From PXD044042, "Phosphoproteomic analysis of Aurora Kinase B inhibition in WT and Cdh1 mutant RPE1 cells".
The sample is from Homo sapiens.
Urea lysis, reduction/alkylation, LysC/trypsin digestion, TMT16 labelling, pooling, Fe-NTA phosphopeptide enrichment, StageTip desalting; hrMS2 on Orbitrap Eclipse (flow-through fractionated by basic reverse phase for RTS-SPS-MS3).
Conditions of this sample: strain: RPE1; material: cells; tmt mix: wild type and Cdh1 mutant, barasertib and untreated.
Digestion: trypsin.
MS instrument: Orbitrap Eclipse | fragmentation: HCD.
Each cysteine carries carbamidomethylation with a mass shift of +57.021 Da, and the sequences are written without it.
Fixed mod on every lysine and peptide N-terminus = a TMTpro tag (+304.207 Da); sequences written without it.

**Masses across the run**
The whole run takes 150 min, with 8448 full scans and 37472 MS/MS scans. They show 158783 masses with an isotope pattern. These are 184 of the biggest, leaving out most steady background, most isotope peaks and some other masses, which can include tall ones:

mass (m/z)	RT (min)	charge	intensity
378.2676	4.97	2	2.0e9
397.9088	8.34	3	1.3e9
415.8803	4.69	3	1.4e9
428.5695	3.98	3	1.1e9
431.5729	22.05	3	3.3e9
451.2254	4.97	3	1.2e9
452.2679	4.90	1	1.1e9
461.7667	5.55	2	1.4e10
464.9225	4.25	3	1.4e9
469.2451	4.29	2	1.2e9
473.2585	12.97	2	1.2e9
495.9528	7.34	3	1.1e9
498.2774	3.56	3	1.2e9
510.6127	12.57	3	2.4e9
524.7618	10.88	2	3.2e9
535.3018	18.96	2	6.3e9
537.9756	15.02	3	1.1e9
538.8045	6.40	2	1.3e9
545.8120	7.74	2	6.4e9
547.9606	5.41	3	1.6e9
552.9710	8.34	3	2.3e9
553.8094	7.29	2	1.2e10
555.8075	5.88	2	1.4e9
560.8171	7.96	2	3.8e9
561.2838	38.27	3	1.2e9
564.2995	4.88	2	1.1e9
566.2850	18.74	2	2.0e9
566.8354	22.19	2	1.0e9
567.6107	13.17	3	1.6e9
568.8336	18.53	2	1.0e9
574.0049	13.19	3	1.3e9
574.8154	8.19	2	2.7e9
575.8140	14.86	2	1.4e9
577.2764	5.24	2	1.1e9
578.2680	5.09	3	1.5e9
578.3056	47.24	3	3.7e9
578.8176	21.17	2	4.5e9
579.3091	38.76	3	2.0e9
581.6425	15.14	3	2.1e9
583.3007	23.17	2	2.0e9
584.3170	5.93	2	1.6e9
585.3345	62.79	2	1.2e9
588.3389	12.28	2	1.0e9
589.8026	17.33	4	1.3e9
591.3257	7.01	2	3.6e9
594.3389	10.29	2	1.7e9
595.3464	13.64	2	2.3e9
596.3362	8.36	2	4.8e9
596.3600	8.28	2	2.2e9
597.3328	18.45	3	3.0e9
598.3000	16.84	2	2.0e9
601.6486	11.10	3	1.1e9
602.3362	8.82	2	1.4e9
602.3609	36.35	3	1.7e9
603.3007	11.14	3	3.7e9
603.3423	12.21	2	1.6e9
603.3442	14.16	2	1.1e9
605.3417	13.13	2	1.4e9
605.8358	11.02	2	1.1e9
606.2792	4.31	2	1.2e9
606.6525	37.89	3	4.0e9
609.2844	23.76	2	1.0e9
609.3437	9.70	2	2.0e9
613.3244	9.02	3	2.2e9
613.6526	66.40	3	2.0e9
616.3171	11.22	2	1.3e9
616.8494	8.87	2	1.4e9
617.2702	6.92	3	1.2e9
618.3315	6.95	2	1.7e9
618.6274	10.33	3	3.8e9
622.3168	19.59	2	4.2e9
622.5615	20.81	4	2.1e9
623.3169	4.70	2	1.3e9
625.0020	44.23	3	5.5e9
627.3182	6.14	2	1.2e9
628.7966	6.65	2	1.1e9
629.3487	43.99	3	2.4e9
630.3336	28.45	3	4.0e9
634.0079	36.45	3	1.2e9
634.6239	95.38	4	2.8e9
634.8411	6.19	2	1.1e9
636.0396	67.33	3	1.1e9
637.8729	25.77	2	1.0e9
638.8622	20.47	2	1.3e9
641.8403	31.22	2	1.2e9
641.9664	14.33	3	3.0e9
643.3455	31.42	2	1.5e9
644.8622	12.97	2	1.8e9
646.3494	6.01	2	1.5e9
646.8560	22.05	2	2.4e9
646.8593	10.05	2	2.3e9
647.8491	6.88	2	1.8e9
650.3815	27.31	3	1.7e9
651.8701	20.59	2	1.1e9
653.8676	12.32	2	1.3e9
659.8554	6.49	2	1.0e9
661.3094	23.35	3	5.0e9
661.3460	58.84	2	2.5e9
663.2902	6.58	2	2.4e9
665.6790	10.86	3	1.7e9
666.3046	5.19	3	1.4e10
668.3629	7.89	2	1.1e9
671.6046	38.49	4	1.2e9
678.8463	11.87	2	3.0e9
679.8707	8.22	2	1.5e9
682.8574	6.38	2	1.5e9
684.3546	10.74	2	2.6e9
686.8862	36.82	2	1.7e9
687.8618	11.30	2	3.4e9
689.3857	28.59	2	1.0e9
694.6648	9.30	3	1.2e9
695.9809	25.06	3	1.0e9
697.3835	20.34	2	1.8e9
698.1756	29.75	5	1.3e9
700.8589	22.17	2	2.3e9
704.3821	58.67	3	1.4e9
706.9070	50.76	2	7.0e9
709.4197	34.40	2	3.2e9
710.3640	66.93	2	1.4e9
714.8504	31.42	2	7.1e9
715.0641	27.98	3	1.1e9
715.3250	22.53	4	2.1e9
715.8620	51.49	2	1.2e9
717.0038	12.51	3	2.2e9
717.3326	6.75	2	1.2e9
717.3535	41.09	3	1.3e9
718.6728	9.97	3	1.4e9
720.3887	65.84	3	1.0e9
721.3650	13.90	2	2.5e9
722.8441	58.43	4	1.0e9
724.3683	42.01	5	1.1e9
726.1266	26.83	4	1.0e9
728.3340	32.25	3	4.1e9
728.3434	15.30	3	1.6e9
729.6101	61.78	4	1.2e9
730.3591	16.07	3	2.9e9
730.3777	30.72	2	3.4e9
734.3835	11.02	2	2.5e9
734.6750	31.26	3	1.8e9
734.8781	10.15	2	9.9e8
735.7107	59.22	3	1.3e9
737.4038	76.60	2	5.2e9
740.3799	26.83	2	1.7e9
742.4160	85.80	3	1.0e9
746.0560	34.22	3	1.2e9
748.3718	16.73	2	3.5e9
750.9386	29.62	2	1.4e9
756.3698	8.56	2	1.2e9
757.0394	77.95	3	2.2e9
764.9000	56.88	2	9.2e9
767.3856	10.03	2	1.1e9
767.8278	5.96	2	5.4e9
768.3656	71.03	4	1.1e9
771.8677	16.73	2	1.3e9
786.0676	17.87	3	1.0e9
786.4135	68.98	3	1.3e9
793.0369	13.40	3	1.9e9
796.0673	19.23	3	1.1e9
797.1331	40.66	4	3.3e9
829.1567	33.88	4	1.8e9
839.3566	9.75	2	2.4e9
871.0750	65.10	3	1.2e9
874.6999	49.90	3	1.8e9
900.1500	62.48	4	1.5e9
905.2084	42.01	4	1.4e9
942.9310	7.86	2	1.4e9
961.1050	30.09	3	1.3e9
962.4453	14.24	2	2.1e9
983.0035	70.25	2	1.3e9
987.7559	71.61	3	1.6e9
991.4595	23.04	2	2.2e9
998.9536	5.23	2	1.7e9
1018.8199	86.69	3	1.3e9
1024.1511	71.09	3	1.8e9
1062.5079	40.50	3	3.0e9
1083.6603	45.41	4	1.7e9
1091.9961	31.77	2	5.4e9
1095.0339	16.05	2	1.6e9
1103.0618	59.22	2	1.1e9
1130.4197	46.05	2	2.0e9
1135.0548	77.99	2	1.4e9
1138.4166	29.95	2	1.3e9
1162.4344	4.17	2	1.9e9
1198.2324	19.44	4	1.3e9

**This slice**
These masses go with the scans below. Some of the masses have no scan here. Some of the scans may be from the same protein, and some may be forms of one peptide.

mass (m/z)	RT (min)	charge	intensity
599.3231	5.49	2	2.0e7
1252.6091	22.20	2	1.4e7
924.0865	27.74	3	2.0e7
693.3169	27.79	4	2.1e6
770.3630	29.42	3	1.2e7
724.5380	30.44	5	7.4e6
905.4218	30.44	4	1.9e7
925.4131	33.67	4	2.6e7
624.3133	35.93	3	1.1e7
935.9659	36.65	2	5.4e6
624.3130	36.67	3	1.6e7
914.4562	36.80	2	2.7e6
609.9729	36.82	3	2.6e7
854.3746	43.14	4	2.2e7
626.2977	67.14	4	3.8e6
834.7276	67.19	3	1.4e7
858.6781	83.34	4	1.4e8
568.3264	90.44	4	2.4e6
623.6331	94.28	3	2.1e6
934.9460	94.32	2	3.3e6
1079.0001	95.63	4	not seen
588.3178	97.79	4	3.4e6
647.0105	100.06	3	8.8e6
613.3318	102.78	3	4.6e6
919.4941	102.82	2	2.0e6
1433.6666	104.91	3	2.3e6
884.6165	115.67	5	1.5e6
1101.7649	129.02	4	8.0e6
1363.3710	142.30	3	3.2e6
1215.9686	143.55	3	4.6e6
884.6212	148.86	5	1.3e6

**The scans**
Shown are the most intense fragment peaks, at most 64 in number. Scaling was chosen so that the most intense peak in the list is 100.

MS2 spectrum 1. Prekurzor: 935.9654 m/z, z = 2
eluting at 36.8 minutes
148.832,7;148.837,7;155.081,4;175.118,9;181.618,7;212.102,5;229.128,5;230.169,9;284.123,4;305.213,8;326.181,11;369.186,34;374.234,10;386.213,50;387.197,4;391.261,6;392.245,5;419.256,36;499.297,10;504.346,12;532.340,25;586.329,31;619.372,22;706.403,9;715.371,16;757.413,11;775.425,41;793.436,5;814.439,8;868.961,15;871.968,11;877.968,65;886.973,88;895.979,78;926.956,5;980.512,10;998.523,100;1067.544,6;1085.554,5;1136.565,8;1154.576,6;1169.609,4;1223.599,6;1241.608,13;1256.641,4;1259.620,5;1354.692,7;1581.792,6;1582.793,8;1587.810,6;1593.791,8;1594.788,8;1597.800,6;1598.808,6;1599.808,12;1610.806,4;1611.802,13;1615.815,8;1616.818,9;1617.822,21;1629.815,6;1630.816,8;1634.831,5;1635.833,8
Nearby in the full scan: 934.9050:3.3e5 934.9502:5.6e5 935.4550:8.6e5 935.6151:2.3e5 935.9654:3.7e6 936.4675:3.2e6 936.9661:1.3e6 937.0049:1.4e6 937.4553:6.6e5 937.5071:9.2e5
Fragment ions: 175.118 is y1 +R, 386.213 is y4 +PGG, 499.297 is y5 +L, 586.329 is y6 +S, 715.371 is y7 +E, 814.439 is y8 +V, 998.523 is y10 +PS, 419.256 is b1 +N, 532.340 is b2 +I, 619.372 is b3 +S, 706.403 is b4 +S, 369.186 is y4-NH3, 980.512 is y10-H2O, 1067.544 is y11-H3PO4, 1154.576 is y12-H3PO4, 1241.608 is y13-H3PO4, 1354.692 is y14-H3PO4, 775.425 is b5-H3PO4, 391.261 is a1, 504.346 is a2, 886.973 is parent-H3PO4²⁺, 926.956 is parent-H2O²⁺, 155.081 is int PG, 212.102 is int PGG, 305.213 is whole tag
Candidate sequences:
#1 NISSS[Phospho]PSVESLPGGR	very likely, 90%

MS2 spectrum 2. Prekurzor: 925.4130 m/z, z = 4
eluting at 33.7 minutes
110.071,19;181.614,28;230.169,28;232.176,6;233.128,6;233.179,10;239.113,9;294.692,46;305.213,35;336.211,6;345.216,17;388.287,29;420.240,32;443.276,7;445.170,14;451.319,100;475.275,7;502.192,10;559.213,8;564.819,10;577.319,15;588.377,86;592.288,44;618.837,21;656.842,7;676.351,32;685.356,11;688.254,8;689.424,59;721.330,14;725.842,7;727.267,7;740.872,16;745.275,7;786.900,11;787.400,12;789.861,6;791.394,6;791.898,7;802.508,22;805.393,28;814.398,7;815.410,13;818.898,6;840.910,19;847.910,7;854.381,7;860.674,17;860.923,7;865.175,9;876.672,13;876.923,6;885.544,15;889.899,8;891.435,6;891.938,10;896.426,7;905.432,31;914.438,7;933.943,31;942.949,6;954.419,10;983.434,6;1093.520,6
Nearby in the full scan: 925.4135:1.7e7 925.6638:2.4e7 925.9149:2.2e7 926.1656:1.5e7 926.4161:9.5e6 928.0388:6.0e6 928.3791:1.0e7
Fragment ions: 451.319 is y1 +K, 588.377 is y2 +H, 294.692 is y2²⁺, 689.424 is y3 +T, 345.216 is y3²⁺, 802.508 is y4 +L, 475.275 is y5²⁺ +M[Oxidation], 420.240 is b1 +D, 592.288 is b3 +GD, 721.330 is b4 +E, 577.319 is b5²⁺ +K, 789.861 is b8²⁺ +T[Phospho]DE, 854.381 is b9²⁺ +E, 889.899 is b10²⁺ +A, 954.419 is b11²⁺ +E, 336.211 is y3-H2O²⁺, 885.544 is y5-CH4SO, 443.276 is y5-CH4SO²⁺, 818.898 is y11-H3PO4²⁺, 618.837 is b6-H3PO4²⁺, 676.351 is b7-H3PO4²⁺, 740.872 is b8-H3PO4²⁺, 805.393 is b9-H3PO4²⁺, 840.910 is b10-H3PO4²⁺, 905.432 is b11-H3PO4²⁺, 933.943 is b12-H3PO4²⁺, 239.113 is int TH, 110.071 is imm H, 305.213 is whole tag
Candidate sequences:
#1 DGDEKT[Phospho]DEEAEGPYS[Phospho]DNEM[Oxidation]LTHK	very likely, 85%
#2 DGDEKT[Phospho]DEEAEGPY[Phospho]SDNEM[Oxidation]LTHK	long shot, 15%

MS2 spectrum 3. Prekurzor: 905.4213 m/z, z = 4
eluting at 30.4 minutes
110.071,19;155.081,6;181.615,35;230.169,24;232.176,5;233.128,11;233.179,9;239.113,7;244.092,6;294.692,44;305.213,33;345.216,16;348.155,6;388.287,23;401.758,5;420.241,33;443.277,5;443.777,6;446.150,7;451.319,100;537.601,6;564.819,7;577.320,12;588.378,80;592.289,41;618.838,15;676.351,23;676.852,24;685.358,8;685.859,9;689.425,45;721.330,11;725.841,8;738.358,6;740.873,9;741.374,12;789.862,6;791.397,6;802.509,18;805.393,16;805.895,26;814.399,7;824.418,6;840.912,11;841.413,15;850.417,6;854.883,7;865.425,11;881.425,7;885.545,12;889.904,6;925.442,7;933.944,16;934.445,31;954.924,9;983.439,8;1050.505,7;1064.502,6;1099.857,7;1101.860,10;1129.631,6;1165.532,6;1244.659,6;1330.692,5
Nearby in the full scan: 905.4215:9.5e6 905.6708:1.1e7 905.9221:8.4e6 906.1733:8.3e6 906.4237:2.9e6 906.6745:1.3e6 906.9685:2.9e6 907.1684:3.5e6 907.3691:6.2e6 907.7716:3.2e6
Compared with scan 2, this peptide measures about 79.97 Da lighter. Recurring here: scan 2's b8²⁺, b10²⁺, y1, y2, y2²⁺, y3, y3²⁺ and y4.
Fragment ions: 451.319 is y1 +K, 588.378 is y2 +H, 294.692 is y2²⁺, 689.425 is y3 +T, 345.216 is y3²⁺, 802.509 is y4 +L, 401.758 is y4²⁺, 420.241 is b1 +D, 592.289 is b3 +GD, 721.330 is b4 +E, 577.320 is b5²⁺ +K, 789.862 is b8²⁺ +T[Phospho]DE, 889.904 is b10²⁺ +EA, 885.545 is y5-CH4SO, 1330.692 is y9-CH4SO, 618.838 is b6-H3PO4²⁺, 676.351 is b7-H3PO4²⁺, 740.873 is b8-H3PO4²⁺, 805.393 is b9-H3PO4²⁺, 840.912 is b10-H3PO4²⁺, 933.944 is b12-H3PO4²⁺, 155.081 is int GP, 239.113 is int TH, 244.092 is int NE, 348.155 is int PYS, 446.150 is int SDNE, 110.071 is imm H, 305.213 is whole tag, 676.852 is b7-H3PO4²⁺ iso1, 741.374 is b8-H3PO4²⁺ iso1, 805.895 is b9-H3PO4²⁺ iso1, 841.413 is b10-H3PO4²⁺ iso1, 934.445 is b12-H3PO4²⁺ iso1
Candidate sequences:
#1 DGDEKT[Phospho]DEEAEGPYSDNEM[Oxidation]LTHK	near certain, 99%

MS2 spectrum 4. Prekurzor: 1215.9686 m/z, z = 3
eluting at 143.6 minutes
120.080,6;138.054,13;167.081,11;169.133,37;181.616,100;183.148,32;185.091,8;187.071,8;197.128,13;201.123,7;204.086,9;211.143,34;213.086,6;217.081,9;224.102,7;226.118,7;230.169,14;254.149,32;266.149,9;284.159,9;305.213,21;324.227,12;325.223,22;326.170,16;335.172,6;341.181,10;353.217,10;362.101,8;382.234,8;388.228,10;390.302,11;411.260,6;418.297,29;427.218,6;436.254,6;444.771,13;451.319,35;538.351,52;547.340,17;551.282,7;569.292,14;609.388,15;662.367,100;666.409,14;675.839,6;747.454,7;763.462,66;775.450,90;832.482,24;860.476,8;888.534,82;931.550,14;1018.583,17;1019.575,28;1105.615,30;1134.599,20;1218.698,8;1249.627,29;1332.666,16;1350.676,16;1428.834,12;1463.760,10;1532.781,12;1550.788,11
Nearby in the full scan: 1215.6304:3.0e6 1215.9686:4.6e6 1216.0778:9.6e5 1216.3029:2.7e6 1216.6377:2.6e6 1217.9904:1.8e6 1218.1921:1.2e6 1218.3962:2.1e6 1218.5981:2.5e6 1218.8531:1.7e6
Fragment ions: none
Candidate sequences: no confident match

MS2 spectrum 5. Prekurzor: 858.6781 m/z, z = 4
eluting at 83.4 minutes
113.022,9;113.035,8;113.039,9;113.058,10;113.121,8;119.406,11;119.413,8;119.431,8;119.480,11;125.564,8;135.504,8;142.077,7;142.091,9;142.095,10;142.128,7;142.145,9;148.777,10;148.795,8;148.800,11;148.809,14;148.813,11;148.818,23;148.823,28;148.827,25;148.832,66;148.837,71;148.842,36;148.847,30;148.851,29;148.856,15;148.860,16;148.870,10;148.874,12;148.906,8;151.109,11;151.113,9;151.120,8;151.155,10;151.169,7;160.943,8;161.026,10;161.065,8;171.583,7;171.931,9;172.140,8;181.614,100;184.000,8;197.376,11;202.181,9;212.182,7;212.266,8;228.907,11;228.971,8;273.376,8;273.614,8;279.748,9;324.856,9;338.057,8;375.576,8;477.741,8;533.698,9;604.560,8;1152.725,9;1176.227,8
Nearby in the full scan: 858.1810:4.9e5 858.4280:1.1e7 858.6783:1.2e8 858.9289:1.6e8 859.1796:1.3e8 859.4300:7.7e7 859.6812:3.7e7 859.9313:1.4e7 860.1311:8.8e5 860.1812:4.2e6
Fragment ions: none
Candidate sequences: no confident match

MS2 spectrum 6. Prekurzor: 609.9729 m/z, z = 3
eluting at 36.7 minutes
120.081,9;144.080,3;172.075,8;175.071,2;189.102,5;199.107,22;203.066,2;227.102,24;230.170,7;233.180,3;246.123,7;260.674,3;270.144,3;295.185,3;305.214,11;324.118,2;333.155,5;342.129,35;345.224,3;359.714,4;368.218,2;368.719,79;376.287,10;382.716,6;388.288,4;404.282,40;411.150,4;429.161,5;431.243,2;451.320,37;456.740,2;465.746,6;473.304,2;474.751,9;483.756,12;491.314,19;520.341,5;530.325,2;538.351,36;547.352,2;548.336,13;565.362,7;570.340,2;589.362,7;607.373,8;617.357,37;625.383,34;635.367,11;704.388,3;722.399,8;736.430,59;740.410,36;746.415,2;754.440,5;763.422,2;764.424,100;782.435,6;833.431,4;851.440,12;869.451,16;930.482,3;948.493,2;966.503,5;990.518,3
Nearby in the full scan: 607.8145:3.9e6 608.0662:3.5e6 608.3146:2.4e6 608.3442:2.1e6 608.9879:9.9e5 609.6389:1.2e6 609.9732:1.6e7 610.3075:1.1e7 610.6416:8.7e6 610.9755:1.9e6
Fragment ions: 451.320 is y1 +K, 538.351 is y2 +S, 625.383 is y3 +S, 740.410 is y4 +D, 869.451 is y5 +E, 966.503 is y6 +P, 483.756 is y6²⁺, 404.282 is b1 +V, 491.314 is b2 +S, 548.336 is b3 +G, 260.674 is y2-H2O²⁺, 607.373 is y3-H2O, 722.399 is y4-H2O, 851.440 is y5-H2O, 948.493 is y6-H2O, 474.751 is y6-H2O²⁺, 473.304 is b2-H2O, 530.325 is b3-H2O, 617.357 is b4-H3PO4, 764.424 is b5-H3PO4, 990.518 is b7-H3PO4, 376.287 is a1, 520.341 is a3, 175.071 is int SS, 199.107 is int PE-CO, 203.066 is int DS, 227.102 is int PE, 324.118 is int PED-H2O, 342.129 is int PED, 429.161 is int PEDS, 120.081 is imm F, 305.214 is whole tag
Candidate sequences:
#1 VSGS[Phospho]FPEDSSK	near certain, 99%

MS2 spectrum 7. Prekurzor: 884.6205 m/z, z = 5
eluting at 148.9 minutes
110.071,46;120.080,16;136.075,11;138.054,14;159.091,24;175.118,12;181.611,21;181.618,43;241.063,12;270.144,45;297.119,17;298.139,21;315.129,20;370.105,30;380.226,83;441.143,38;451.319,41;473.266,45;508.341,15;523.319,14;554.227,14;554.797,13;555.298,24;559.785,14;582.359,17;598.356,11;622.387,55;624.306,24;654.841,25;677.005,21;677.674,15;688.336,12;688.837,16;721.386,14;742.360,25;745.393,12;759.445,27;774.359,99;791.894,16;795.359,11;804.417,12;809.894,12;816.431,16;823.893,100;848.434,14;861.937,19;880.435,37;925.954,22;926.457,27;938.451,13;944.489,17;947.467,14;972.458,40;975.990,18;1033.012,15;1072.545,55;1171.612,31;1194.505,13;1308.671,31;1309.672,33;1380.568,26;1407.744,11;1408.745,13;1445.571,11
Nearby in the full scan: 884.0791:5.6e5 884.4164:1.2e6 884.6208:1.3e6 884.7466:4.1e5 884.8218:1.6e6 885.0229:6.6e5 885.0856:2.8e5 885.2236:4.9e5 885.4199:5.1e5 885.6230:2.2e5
Fragment ions: 175.118 is y1 +R, 745.393 is y6, 816.431 is y7 +A, 944.489 is y8 +Q, 1072.545 is y9 +Q, 1171.612 is y10 +V, 1308.671 is y11 +H, 654.841 is y11²⁺, 1407.744 is y12 +V, 804.417 is y14²⁺ +AE, 925.954 is y16²⁺ +EN, 721.386 is b4, 559.785 is b7²⁺ +M[Oxidation]IH, 624.306 is b8²⁺ +E, 688.336 is b9²⁺ +Q, 774.359 is b11²⁺ +GD, 823.893 is b12²⁺ +V, 880.435 is b13²⁺ +I, 972.458 is b15-H3PO4²⁺, 297.119 is int EQG-H2O, 315.129 is int EQG, 110.071 is imm H, 688.837 is b9²⁺ iso1, 926.457 is y16²⁺ iso1, 1309.672 is y11 iso1, 1408.745 is y12 iso1
Candidate sequences:
#1 DLGMM[Oxidation]IHEQGDVIDS[Phospho]IEANVENAEVHVQQANQQLSR as its M+1 isotope	likely, 65%
#2 DLGMM[Oxidation]IHEQGDVIDS[Phospho]IEANVEN[Deamidated]AEVHVQQANQQLSR	long shot, 25%
#3 DLGMM[Oxidation]IHEQGDVIDS[Phospho]IEAN[Deamidated]VENAEVHVQQANQQLSR	long shot, 5%

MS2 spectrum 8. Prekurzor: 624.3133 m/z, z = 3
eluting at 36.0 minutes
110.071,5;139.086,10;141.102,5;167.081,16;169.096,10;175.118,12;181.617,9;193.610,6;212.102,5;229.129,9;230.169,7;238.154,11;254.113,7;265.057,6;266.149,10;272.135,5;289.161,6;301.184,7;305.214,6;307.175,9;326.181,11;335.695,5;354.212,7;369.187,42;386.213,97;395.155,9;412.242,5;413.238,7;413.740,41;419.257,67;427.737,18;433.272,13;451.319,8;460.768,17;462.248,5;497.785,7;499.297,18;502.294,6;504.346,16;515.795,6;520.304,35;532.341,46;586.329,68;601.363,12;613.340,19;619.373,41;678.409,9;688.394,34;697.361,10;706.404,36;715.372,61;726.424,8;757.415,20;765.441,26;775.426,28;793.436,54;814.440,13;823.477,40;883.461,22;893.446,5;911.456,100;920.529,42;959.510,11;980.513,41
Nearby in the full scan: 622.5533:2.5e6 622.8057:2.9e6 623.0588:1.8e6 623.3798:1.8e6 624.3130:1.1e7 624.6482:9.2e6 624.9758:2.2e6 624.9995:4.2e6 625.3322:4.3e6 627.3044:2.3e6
Same neutral mass as scan 1, at another charge. A modification may sit on another residue here, which would move the fragments between the two sites. Shared peaks include that scan's b3, b4, y1, y4, y5, y6, y7 and y8.
Fragment ions: 175.118 is y1 +R, 289.161 is y3 +GG, 386.213 is y4 +P, 193.610 is y4²⁺, 499.297 is y5 +L, 586.329 is y6 +S, 715.372 is y7 +E, 814.440 is y8 +V, 419.257 is b1 +N, 532.341 is b2 +I, 619.373 is b3 +S, 706.404 is b4 +S, 793.436 is b5 +S, 272.135 is y3-NH3, 369.187 is y4-NH3, 697.361 is y7-H2O, 883.461 is y9-H3PO4, 980.513 is y10-H3PO4, 601.363 is b3-H2O, 688.394 is b4-H2O, 775.426 is b5-H2O, 959.510 is b7-H3PO4, 504.346 is a2, 678.409 is a4, 765.441 is a5, 212.102 is int PGG, 265.057 is int PS[Phospho], 305.214 is whole tag
Candidate sequences:
#1 NISSSPS[Phospho]VESLPGGR	near certain, 99%

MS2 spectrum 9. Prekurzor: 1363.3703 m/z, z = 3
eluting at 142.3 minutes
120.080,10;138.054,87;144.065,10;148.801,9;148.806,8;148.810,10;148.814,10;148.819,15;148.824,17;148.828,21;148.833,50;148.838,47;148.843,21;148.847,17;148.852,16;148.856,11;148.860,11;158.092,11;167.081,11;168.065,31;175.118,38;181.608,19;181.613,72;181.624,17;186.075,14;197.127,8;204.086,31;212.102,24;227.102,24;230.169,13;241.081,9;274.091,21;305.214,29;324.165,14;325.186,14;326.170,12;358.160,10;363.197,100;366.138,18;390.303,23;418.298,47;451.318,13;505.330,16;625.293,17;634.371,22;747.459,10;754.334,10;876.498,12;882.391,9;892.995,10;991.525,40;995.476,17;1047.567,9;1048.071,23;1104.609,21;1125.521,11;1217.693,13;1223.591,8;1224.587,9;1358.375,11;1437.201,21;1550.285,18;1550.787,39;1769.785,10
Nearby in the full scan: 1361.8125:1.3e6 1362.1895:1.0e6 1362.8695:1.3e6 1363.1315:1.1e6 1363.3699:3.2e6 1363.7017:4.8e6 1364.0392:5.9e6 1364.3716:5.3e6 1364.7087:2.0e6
Fragment ions: 175.118 is y1 +R, 363.197 is y3 +ST, 625.293 is y5 +FD, 754.334 is y6 +E, 882.391 is y7 +Q, 995.476 is y8 +L, 1223.591 is y10 +VE, 418.298 is b1 +L, 505.330 is b2 +S, 634.371 is b3 +E, 747.459 is b4 +L, 876.498 is b5 +E, 991.525 is b6 +D, 1104.609 is b7 +L, 1217.693 is b8 +L, 1047.567 is b16²⁺, 158.092 is y1-NH3, 390.303 is a1, 325.186 is int PNI, 326.170 is int PEV, 358.160 is int LED, 120.080 is imm F, 305.214 is whole tag, 1224.587 is y10 iso1
Candidate sequences:
#1 LSELEDLLPSRPEVPNIIGETEEVELQEFDSTR	near certain, 99%

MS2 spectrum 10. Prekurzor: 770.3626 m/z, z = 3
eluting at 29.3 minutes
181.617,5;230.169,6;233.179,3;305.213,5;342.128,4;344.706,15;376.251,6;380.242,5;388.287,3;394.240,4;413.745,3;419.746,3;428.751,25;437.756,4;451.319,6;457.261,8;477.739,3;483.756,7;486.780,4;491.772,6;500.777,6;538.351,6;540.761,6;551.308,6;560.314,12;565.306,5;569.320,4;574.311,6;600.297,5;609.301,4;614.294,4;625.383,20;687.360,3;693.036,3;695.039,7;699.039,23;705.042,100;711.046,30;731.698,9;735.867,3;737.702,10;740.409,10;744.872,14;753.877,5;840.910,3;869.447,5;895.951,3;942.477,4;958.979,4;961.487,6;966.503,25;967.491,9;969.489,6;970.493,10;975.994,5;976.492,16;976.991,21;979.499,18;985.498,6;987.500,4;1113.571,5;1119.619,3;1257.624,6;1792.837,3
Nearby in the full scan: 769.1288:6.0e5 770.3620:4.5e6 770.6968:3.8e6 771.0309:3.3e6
Fragment ions: 451.319 is y1 +K, 538.351 is y2 +S, 625.383 is y3 +S, 740.409 is y4 +D, 869.447 is y5 +E, 966.503 is y6 +P, 483.756 is y6²⁺, 1113.571 is y7 +F, 1257.624 is y9 +GS, 376.251 is b1 +A, 344.706 is b4-H3PO4²⁺, 394.240 is b5-H3PO4²⁺, 477.739 is b6-H3PO4²⁺, 737.702 is parent-H3PO4³⁺, 342.128 is int PED, 305.213 is whole tag
Candidate sequences:
#1 ASS[Phospho]RVS[Phospho]GSFPEDSSK	toss-up, 45%
#2 AS[Phospho]SRVS[Phospho]GSFPEDSSK	toss-up, 40%

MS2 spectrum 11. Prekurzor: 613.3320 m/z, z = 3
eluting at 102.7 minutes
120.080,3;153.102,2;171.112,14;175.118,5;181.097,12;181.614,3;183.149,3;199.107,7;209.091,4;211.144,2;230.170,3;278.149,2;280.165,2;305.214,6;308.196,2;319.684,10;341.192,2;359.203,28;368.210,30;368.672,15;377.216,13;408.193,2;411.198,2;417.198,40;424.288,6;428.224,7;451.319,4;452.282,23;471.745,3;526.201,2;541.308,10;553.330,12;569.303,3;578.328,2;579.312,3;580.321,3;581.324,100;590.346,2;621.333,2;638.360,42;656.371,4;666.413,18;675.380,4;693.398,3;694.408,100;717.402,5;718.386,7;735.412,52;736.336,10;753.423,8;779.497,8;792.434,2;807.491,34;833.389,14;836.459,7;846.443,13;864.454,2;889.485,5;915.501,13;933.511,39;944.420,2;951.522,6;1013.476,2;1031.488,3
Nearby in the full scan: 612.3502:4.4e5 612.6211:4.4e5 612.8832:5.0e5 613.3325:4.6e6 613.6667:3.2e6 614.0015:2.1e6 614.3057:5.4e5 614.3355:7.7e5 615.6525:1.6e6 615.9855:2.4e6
Fragment ions: 175.118 is y1 +R, 359.203 is y3 +PS, 526.201 is y4 +S[Phospho], 736.336 is y6 +PL, 368.672 is y6²⁺, 833.389 is y7 +P, 417.198 is y7²⁺, 1031.488 is y9 +PT, 452.282 is b1 +F, 581.324 is b2 +E, 694.408 is b3 +L, 807.491 is b4 +L, 341.192 is y3-H2O, 428.224 is y4-H3PO4, 541.308 is y5-H3PO4, 638.360 is y6-H3PO4, 319.684 is y6-H3PO4²⁺, 735.412 is y7-H3PO4, 368.210 is y7-H3PO4²⁺, 408.193 is y7-H2O²⁺, 836.459 is y8-H3PO4, 933.511 is y9-H3PO4, 1013.476 is y9-H2O, 424.288 is a1, 553.330 is a2, 666.413 is a3, 779.497 is a4, 171.112 is int PT-CO, 181.097 is int PT-H2O, 183.149 is int LP-CO, 199.107 is int PT, 211.144 is int LP, 308.196 is int PPL, 120.080 is imm F, 305.214 is whole tag
Candidate sequences:
#1 FELLPTPPLS[Phospho]PSR	near certain, 98%

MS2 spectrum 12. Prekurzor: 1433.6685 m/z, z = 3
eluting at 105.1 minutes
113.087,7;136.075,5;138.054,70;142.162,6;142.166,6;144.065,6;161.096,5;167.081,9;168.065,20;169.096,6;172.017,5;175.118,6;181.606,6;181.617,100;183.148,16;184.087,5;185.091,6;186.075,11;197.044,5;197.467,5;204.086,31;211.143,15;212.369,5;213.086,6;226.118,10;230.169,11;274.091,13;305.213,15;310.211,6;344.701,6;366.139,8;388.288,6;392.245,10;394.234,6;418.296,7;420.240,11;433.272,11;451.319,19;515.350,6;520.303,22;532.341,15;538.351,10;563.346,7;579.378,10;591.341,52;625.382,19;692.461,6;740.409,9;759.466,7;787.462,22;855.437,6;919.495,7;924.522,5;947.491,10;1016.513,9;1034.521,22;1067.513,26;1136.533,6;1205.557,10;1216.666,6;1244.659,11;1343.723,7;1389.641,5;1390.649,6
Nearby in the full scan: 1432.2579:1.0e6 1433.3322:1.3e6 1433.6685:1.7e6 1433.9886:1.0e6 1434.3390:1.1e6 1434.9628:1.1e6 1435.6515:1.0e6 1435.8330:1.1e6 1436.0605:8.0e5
Fragment ions: 451.319 is y1 +K, 538.351 is y2 +S, 625.382 is y3 +S, 740.409 is y4 +D, 855.437 is y5 +D, 1067.513 is y7 +PD, 392.245 is b1 +S, 520.303 is b2 +Q, 591.341 is b3 +A, 787.462 is b5 +PV, 947.491 is b6 +C, 1034.521 is b7 +S, 1244.659 is b9 +PL, 1343.723 is b10 +V, 1136.533 is y8-H3PO4, 1205.557 is y22-H3PO4²⁺, 1016.513 is b7-H2O, 563.346 is a3, 759.466 is a5, 919.495 is a6, 1216.666 is a9, 226.118 is int GPA, 310.211 is int PLV, 305.213 is whole tag
Candidate sequences:
#1 SQAPVCSPLVFSDPLMGPASASSSNPSSS[Phospho]PDDDSSK as its M+2 isotope	likely, 75%

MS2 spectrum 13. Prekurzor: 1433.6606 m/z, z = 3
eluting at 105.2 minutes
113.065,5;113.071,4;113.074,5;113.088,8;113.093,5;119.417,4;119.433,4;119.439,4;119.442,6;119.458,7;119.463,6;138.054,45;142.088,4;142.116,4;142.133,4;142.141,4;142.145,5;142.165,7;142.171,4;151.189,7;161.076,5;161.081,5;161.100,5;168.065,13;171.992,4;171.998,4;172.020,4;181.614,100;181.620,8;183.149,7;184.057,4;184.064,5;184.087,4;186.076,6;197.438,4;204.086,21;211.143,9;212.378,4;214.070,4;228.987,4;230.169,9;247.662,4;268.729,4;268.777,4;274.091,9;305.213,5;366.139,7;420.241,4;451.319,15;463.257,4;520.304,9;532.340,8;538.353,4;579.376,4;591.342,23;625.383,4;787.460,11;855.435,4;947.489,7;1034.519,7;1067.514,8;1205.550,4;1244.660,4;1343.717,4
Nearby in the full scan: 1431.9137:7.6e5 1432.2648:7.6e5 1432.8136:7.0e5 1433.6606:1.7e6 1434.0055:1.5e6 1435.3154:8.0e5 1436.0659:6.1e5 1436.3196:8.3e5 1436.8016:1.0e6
Fragment ions: 451.319 is y1 +K, 538.353 is y2 +S, 625.383 is y3 +S, 855.435 is y5 +DD, 1067.514 is y7 +PD, 520.304 is b2 +SQ, 591.342 is b3 +A, 787.460 is b5 +PV, 947.489 is b6 +C, 1034.519 is b7 +S, 1244.660 is b9 +PL, 1343.717 is b10 +V, 1205.550 is y22-H3PO4²⁺, 305.213 is whole tag
Candidate sequences:
#1 SQAPVCSPLVFSDPLMGPASASSSNPSSS[Phospho]PDDDSSK as its M+2 isotope	long shot, 30%
#2 SQAPVCSPLVFS[Phospho]DPLMGPASASSSN[Deamidated]PSSSPDDDSSK as its M+1 isotope	long shot, 30%
#3 SQAPVCSPLVFSDPLMGPASASSSNPS[Phospho]SSPDDDSSK as its M+2 isotope	long shot, 5%
#4 SQAPVCSPLVFSDPLMGPASASSSNPSS[Phospho]SPDDDSSK as its M+2 isotope	long shot, 5%

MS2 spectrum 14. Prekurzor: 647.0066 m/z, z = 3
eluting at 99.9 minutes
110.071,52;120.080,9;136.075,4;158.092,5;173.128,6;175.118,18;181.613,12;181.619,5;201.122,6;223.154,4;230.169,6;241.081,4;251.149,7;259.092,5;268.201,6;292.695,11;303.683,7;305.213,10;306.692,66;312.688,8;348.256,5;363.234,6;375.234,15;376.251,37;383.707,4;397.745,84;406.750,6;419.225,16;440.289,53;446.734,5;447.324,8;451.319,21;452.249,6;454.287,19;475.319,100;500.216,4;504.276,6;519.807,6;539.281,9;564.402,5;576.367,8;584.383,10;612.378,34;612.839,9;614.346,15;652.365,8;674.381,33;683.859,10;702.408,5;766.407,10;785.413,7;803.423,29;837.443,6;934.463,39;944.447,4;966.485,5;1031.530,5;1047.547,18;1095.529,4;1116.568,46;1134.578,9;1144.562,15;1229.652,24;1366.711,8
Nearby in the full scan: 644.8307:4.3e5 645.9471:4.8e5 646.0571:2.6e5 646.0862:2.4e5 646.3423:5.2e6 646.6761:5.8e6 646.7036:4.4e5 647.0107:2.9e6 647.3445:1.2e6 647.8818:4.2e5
Fragment ions: 175.118 is y1 +R, 375.234 is y3 +SL, 504.276 is y4 +E, 674.381 is y6 +GL, 803.423 is y7 +E, 934.463 is y8 +M, 1047.547 is y9 +I, 376.251 is b1 +A, 475.319 is b2 +V, 612.378 is b3 +H, 306.692 is b3²⁺, 363.234 is b4²⁺ +I, 446.734 is b5²⁺ +S[Phospho], 158.092 is y1-NH3, 785.413 is y7-H2O, 1116.568 is y10-H3PO4, 1229.652 is y11-H3PO4, 1366.711 is y12-H3PO4, 683.859 is y12-H3PO4²⁺, 397.745 is b5-H3PO4²⁺, 454.287 is b6-H3PO4²⁺, 519.807 is b7-H3PO4²⁺, 612.839 is b9-H3PO4²⁺, 348.256 is a1, 447.324 is a2, 584.383 is a3, 614.346 is parent-H3PO4³⁺, 173.128 is int SL-CO, 201.122 is int SL, 223.154 is int HI-CO, 251.149 is int HI, 110.071 is imm H, 305.213 is whole tag
Candidate sequences:
#1 AVHIS[Phospho]IMEGLESLR	near certain, 99%

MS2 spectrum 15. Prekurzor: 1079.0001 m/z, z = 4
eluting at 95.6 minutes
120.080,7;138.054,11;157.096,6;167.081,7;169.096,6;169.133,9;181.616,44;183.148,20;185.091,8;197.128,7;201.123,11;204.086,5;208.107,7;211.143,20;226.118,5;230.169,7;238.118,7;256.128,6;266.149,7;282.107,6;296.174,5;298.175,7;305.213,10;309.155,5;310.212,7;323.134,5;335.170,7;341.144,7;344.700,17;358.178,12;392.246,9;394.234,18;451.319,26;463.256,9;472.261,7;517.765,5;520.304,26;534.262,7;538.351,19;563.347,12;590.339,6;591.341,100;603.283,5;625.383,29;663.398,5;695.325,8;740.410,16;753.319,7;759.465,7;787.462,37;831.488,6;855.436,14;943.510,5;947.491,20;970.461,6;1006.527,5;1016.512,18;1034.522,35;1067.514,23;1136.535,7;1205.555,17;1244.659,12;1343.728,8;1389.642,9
Fragment ions: 451.319 is y1 +K, 538.351 is y2 +S, 625.383 is y3 +S, 740.410 is y4 +D, 855.436 is y5 +D, 970.461 is y6 +D, 1067.514 is y7 +P, 534.262 is y7²⁺, 753.319 is y11²⁺, 392.246 is b1 +S, 520.304 is b2 +Q, 591.341 is b3 +A, 787.462 is b5 +PV, 947.491 is b6 +C, 1034.522 is b7 +S, 1244.659 is b9 +PL, 1343.728 is b10 +V, 1136.535 is y8-H3PO4, 1016.512 is b7-H2O, 563.347 is a3, 759.465 is a5, 1006.527 is a7, 157.096 is int SP-CO, 167.081 is int SP-H2O, 169.096 is int AP, 169.133 is int PV-CO, 183.148 is int PL-CO, 185.091 is int SP, 197.128 is int PV, 211.143 is int PL, 226.118 is int GPA, 238.118 is int PAS-H2O, 256.128 is int PAS, 298.175 is int SPL, 310.212 is int PLV, 358.178 is int PLM[Oxidation], 120.080 is imm F, 305.213 is whole tag
Candidate sequences:
#1 SQAPVCSPLVFSDPLM[Oxidation]GPASASSSNPSSS[Phospho]PDDDSSK	likely, 80%

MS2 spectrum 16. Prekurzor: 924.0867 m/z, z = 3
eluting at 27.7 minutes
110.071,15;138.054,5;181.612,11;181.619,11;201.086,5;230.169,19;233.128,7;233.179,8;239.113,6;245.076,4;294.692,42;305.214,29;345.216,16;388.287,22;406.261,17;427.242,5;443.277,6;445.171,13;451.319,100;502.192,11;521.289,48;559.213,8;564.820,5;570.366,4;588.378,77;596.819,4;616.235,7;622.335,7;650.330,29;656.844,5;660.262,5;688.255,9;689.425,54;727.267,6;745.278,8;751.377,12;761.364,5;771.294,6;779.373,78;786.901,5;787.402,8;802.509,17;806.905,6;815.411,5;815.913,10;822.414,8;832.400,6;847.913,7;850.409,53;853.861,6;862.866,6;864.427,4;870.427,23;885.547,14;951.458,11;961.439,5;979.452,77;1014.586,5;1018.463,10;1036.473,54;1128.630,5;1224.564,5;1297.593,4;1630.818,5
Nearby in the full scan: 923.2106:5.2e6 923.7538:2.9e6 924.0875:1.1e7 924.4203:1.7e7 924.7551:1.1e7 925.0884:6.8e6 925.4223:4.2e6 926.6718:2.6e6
Against scan 3, this peptide measures about 848.42 Da lighter. Recurring here: that scan's y1, y2, y2²⁺, y3, y3²⁺ and y4.
Fragment ions: 451.319 is y1 +K, 588.378 is y2 +H, 294.692 is y2²⁺, 689.425 is y3 +T, 345.216 is y3²⁺, 802.509 is y4 +L, 596.819 is y7²⁺ +NEM[Oxidation], 406.261 is b1 +T, 521.289 is b2 +D, 650.330 is b3 +E, 779.373 is b4 +E, 850.409 is b5 +A, 979.452 is b6 +E, 1036.473 is b7 +G, 570.366 is y2-H2O, 885.547 is y5-CH4SO, 1014.586 is y6-CH4SO, 1128.630 is y7-CH4SO, 564.820 is y7-CH4SO²⁺, 761.364 is b4-H2O, 832.400 is b5-H2O, 961.439 is b6-H2O, 1018.463 is b7-H2O, 622.335 is a3, 751.377 is a4, 822.414 is a5, 951.458 is a6, 201.086 is int EA, 239.113 is int TH, 245.076 is int DE, 110.071 is imm H, 305.214 is whole tag
Candidate sequences:
#1 TDEEAEGPYS[Phospho]DNEM[Oxidation]LTHK	very likely, 90%
#2 TDEEAEGPY[Phospho]SDNEM[Oxidation]LTHK	long shot, 10%

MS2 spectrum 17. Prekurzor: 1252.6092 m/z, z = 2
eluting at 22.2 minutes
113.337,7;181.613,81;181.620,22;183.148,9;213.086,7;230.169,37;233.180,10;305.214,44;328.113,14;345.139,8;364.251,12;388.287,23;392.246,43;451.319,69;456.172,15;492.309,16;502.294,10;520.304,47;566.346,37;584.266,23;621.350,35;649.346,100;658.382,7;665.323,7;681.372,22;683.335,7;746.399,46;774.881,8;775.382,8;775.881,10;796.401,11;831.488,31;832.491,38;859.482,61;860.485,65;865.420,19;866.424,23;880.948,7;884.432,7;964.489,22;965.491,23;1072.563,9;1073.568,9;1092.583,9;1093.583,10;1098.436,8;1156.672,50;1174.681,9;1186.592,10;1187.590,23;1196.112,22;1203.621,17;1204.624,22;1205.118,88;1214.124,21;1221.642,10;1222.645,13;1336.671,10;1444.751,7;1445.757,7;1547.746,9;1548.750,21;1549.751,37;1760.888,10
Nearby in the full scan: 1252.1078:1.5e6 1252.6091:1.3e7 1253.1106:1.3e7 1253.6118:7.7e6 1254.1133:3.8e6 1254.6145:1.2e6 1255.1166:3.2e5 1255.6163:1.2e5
Fragment ions: none
Candidate sequences: no peptide assigned

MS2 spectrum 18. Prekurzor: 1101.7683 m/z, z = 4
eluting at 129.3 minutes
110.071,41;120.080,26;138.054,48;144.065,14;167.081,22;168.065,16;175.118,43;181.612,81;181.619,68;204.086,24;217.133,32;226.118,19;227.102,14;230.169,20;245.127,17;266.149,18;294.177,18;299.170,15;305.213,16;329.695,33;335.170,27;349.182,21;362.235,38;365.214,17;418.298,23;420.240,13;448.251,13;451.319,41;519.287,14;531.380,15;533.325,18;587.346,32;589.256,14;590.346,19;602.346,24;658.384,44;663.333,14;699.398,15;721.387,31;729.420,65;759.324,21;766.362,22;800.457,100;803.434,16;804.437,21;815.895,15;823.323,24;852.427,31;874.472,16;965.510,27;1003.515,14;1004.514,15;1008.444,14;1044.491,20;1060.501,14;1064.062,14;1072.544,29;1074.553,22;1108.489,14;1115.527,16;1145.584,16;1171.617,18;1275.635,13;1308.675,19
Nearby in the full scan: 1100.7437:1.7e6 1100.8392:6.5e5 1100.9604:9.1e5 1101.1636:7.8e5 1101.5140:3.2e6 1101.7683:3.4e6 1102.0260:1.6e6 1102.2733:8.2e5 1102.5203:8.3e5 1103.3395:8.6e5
Fragment ions: 175.118 is y1 +R, 1072.544 is y9, 1171.617 is y10 +V, 1308.675 is y11 +H, 420.240 is b1 +D, 533.325 is b2 +L, 590.346 is b3 +G, 721.387 is b4 +M, 852.427 is b5 +M, 965.510 is b6 +I, 766.362 is b11²⁺, 815.895 is b12²⁺ +V, 245.127 is y2-NH3, 110.071 is imm H, 305.213 is whole tag
Candidate sequences:
#1 DLGMMIHEQGDVIDS[Phospho]IEAN[Deamidated]VENAEVHVQQANQQLSR as its M+1 isotope	toss-up, 45%
#2 DLGMMIHEQGDVIDS[Phospho]IEANVEN[Deamidated]AEVHVQQANQQLSR as its M+1 isotope	long shot, 35%
#3 DLGMMIHEQGDVIDS[Phospho]IEANVENAEVHVQQANQQLSR as its M+2 isotope	long shot, 5%

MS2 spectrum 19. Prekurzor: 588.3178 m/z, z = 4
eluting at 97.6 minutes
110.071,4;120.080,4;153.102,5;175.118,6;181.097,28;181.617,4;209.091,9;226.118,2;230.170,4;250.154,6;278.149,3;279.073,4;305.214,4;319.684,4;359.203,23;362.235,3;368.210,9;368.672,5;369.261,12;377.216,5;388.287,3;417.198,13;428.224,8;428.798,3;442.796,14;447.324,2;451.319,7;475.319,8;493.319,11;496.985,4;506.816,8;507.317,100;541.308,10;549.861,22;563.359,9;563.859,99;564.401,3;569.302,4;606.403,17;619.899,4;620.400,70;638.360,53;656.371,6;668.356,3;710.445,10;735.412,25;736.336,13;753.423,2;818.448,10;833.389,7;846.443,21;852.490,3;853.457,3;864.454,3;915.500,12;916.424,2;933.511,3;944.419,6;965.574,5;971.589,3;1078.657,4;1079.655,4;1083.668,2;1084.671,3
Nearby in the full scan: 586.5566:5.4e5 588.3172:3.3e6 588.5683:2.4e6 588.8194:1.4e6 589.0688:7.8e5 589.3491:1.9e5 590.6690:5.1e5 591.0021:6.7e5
Relative to scan 11, this peptide measures about 512.27 Da heavier. The peaks in common include scan 11's y1, y3, y6, y6²⁺, y7 and y7²⁺.
Fragment ions: 175.118 is y1 +R, 359.203 is y3 +PS, 736.336 is y6 +PLS[Phospho], 368.672 is y6²⁺, 833.389 is y7 +P, 417.198 is y7²⁺, 369.261 is b1²⁺ +K, 442.796 is b2²⁺ +F, 507.317 is b3²⁺ +E, 563.859 is b4²⁺ +L, 620.400 is b5²⁺ +L, 428.224 is y4-H3PO4, 541.308 is y5-H3PO4, 638.360 is y6-H3PO4, 319.684 is y6-H3PO4²⁺, 735.412 is y7-H3PO4, 368.210 is y7-H3PO4²⁺, 916.424 is y8-H3PO4, 710.445 is b7-H3PO4²⁺, 279.073 is int PT[Phospho], 120.080 is imm F, 305.214 is whole tag
Candidate sequences:
#1 KFELLPT[Phospho]PPLS[Phospho]PSR	near certain, 99%

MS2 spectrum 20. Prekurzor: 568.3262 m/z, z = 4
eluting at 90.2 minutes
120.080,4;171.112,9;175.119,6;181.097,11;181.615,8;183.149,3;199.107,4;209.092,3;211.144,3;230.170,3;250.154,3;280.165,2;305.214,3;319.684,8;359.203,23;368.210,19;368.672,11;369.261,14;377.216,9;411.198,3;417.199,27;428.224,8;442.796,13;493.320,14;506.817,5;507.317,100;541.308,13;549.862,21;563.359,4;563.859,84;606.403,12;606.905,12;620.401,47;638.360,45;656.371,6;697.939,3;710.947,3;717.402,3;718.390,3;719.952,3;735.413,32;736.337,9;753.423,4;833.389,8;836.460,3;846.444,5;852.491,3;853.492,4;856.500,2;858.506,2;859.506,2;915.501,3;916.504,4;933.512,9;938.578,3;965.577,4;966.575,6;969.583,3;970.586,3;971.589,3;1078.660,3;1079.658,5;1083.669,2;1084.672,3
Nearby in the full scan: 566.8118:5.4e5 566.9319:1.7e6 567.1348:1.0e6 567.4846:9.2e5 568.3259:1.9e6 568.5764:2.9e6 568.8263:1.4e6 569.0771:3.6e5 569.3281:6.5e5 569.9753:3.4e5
Against scan 19, this peptide measures about 79.97 Da lighter. The peaks in common include scan 19's b4²⁺, b5²⁺, y1, y3, y6, y6²⁺, y7 and y7²⁺.
Fragment ions: 175.119 is y1 +R, 359.203 is y3 +PS, 736.337 is y6 +PLS[Phospho], 368.672 is y6²⁺, 833.389 is y7 +P, 417.199 is y7²⁺, 369.261 is b1²⁺ +K, 442.796 is b2²⁺ +F, 507.317 is b3²⁺ +E, 563.859 is b4²⁺ +L, 620.401 is b5²⁺ +L, 428.224 is y4-H3PO4, 541.308 is y5-H3PO4, 638.360 is y6-H3PO4, 319.684 is y6-H3PO4²⁺, 735.413 is y7-H3PO4, 368.210 is y7-H3PO4²⁺, 836.460 is y8-H3PO4, 933.512 is y9-H3PO4, 171.112 is int PT-CO, 181.097 is int PT-H2O, 183.149 is int LP-CO, 199.107 is int PT, 211.144 is int LP, 120.080 is imm F, 305.214 is whole tag
Candidate sequences:
#1 KFELLPTPPLS[Phospho]PSR	near certain, 99%

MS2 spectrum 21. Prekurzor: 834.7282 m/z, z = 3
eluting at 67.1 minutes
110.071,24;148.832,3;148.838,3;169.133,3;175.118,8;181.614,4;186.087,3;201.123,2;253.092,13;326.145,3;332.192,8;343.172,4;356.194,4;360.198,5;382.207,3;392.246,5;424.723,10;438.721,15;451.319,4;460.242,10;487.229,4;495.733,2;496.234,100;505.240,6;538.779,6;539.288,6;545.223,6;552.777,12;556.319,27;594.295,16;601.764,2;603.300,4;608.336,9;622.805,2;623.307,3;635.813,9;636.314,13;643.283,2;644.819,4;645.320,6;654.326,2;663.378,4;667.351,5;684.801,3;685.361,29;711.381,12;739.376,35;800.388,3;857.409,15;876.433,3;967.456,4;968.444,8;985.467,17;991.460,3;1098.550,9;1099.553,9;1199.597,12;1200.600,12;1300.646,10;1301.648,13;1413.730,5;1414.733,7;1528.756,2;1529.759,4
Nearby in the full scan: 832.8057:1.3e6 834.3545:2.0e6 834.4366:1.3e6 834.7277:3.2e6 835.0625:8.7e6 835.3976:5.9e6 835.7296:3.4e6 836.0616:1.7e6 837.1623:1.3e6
Fragment ions: 175.118 is y1 +R, 360.198 is y3 +GQ, 556.319 is y5 +PV, 685.361 is y6 +E, 800.388 is y7 +D, 857.409 is y8 +G, 985.467 is y9 +Q, 1098.550 is y10 +I, 1199.597 is y11 +T, 1300.646 is y12 +T, 1413.730 is y13 +L, 1528.756 is y14 +D, 392.246 is b1 +S, 545.223 is b6²⁺, 601.764 is b7²⁺ +L, 343.172 is y3-NH3, 539.288 is y5-NH3, 667.351 is y6-H2O, 967.456 is y9-H2O, 968.444 is y9-NH3, 608.336 is b3-H3PO4, 739.376 is b4-H3PO4, 876.433 is b5-H3PO4, 438.721 is b5-H3PO4²⁺, 991.460 is b6-H3PO4, 496.234 is b6-H3PO4²⁺, 552.777 is b7-H3PO4²⁺, 603.300 is b8-H3PO4²⁺, 643.283 is b8-H2O²⁺, 186.087 is int QG, 253.092 is int HD, 382.207 is int PVGQ, 110.071 is imm H, 1099.553 is y10 iso1, 1200.600 is y11 iso1, 1301.648 is y12 iso1, 1414.733 is y13 iso1, 1529.759 is y14 iso1
Candidate sequences:
#1 SFS[Phospho]MHDLTTIQGDEPVGQR	very likely, 90%
#2 S[Phospho]FSMHDLTTIQGDEPVGQR	long shot, 5%

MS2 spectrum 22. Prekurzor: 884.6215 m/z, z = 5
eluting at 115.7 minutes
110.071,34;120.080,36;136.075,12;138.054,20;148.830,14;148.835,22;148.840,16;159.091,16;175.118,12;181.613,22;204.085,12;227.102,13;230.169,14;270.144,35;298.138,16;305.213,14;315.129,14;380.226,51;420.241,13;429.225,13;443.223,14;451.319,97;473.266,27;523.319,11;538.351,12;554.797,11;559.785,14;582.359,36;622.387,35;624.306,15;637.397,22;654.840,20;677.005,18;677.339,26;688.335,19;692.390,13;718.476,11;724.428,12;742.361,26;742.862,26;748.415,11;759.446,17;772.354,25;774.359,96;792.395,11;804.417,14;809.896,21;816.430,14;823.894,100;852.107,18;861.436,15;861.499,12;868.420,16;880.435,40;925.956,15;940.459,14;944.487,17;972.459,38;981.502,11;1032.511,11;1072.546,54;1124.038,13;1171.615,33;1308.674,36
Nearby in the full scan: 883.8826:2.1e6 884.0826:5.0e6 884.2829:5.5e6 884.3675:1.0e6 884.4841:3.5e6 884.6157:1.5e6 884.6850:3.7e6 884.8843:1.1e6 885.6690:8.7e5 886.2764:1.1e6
Fragment ions: 175.118 is y1 +R, 816.430 is y7, 944.487 is y8 +Q, 1072.546 is y9 +Q, 1171.615 is y10 +V, 1308.674 is y11 +H, 654.840 is y11²⁺, 804.417 is y14²⁺ +AEV, 861.436 is y15²⁺ +N, 925.956 is y16²⁺ +E, 1032.511 is y18²⁺ +NV, 420.241 is b1 +D, 868.420 is b5, 981.502 is b6 +I, 559.785 is b7²⁺ +H, 624.306 is b8²⁺ +E, 688.335 is b9²⁺ +Q, 774.359 is b11²⁺ +GD, 823.894 is b12²⁺ +V, 880.435 is b13²⁺ +I, 1124.038 is y20-NH3²⁺, 972.459 is b15-H3PO4²⁺, 315.129 is int EQG, 110.071 is imm H, 305.213 is whole tag
Candidate sequences:
#1 DLGM[Oxidation]MIHEQGDVIDS[Phospho]IEANVENAEVHVQQANQQLSR as its M+1 isotope	toss-up, 55%
#2 DLGMM[Oxidation]IHEQGDVIDS[Phospho]IEANVENAEVHVQQANQQLSR as its M+1 isotope	toss-up, 40%

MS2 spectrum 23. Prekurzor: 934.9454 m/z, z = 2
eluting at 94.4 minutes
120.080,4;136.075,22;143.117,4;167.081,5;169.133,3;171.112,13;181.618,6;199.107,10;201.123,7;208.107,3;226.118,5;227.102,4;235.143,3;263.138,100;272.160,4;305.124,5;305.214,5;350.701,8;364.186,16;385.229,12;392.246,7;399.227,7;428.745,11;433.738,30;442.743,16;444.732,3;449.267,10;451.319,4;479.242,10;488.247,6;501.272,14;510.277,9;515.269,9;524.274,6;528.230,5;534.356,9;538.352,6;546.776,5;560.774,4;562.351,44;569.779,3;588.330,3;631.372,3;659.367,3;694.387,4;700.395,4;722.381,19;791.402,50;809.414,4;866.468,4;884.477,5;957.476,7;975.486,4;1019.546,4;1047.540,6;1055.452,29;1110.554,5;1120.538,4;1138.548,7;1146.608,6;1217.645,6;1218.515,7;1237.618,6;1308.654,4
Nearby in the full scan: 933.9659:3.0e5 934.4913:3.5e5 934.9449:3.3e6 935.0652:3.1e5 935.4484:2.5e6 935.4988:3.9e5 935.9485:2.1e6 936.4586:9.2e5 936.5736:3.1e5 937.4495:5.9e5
Fragment ions: 263.138 is y2 +PF, 364.186 is y3 +T, 392.246 is b1 +S, 449.267 is b2 +G, 562.351 is b3 +L, 722.381 is b4 +C, 791.402 is b5-H3PO4, 975.486 is b7-H3PO4, 1055.452 is b7-H2O, 1138.548 is b8-H3PO4, 1218.515 is b8-H2O, 1237.618 is b9-H3PO4, 1308.654 is b10-H3PO4, 534.356 is a3, 694.387 is a4, 143.117 is int GL-CO, 171.112 is int GL, 199.107 is int TP, 201.123 is int VT, 272.160 is int AVT, 120.080 is imm F, 136.075 is imm Y, 305.214 is whole tag
Candidate sequences:
#1 SGLCS[Phospho]PSYVAVTPF	near certain, 98%

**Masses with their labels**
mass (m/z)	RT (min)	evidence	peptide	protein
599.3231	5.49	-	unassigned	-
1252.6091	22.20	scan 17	unassigned	-
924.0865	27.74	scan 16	TDEEAEGPYS[Phospho]DNEM[Oxidation]LTHK (site uncertain)	REEP3
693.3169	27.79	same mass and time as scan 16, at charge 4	TDEEAEGPYS[Phospho]DNEM[Oxidation]LTHK (site uncertain)	REEP3
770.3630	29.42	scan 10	ASS[Phospho]RVS[Phospho]GSFPEDSSK (site uncertain)	STX7
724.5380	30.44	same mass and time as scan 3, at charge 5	DGDEKT[Phospho]DEEAEGPYSDNEM[Oxidation]LTHK	REEP3
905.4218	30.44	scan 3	DGDEKT[Phospho]DEEAEGPYSDNEM[Oxidation]LTHK	REEP3
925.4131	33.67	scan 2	DGDEKT[Phospho]DEEAEGPYS[Phospho]DNEM[Oxidation]LTHK (site uncertain)	REEP3
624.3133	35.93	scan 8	NISSSPS[Phospho]VESLPGGR	TBC1D5
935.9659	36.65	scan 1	NISSS[Phospho]PSVESLPGGR	TBC1D5
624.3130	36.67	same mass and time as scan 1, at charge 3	NISSS[Phospho]PSVESLPGGR	TBC1D5
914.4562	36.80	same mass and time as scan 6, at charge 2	VSGS[Phospho]FPEDSSK	STX7
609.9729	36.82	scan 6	VSGS[Phospho]FPEDSSK	STX7
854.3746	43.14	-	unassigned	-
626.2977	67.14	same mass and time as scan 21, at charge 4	SFS[Phospho]MHDLTTIQGDEPVGQR (site uncertain)	REEP3
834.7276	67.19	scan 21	SFS[Phospho]MHDLTTIQGDEPVGQR (site uncertain)	REEP3
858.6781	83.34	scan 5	unassigned	-
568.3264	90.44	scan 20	KFELLPTPPLS[Phospho]PSR	MYC (or a close relative)
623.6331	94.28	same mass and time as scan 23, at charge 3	SGLCS[Phospho]PSYVAVTPF	MYC
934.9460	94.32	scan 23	SGLCS[Phospho]PSYVAVTPF	MYC
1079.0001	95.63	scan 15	SQAPVCSPLVFSDPLM[Oxidation]GPASASSSNPSSS[Phospho]PDDDSSK (uncertain)	TBC1D5, if the peptide is right
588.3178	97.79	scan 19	KFELLPT[Phospho]PPLS[Phospho]PSR	MYC (or a close relative)
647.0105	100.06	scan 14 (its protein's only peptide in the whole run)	AVHIS[Phospho]IMEGLESLR	FRMD5 (rests on one peptide)
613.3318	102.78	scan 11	FELLPTPPLS[Phospho]PSR	MYC (or a close relative)
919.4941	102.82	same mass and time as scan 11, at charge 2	FELLPTPPLS[Phospho]PSR	MYC (or a close relative)
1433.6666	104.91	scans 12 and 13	SQAPVCSPLVFSDPLMGPASASSSNPSSS[Phospho]PDDDSSK as its M+2 isotope (uncertain)	TBC1D5, if the peptide is right
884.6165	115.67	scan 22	DLGM[Oxidation]MIHEQGDVIDS[Phospho]IEANVENAEVHVQQANQQLSR as its M+1 isotope (site uncertain)	STX7
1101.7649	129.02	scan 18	DLGMMIHEQGDVIDS[Phospho]IEAN[Deamidated]VENAEVHVQQANQQLSR as its M+1 isotope (uncertain)	STX7
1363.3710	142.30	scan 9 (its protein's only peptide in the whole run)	LSELEDLLPSRPEVPNIIGETEEVELQEFDSTR	DNAJA2 (rests on one peptide)
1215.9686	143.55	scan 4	unassigned	-
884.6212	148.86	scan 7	DLGMM[Oxidation]IHEQGDVIDS[Phospho]IEANVENAEVHVQQANQQLSR as its M+1 isotope (uncertain)	STX7

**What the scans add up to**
- Scans 2, 3, 16 and 21: 3 peptides of Receptor expression-enhancing protein 3 (REEP3, Q6NUK4). These scans cover residues 150-168 and 196-218 of its 255 residues.
- Scans 6, 7, 10, 18 and 22: 3 peptides of Syntaxin-7 (STX7, O15400). These scans cover residues 124-138 and 191-226 of its 261 residues.
- Scans 11, 19, 20 and 23: 3 peptides of Myc proto-oncogene protein (MYC, P01106). These scans cover residues 67-80 and 82-95 of its 454 residues. 2 of the peptides could also come from a close relative.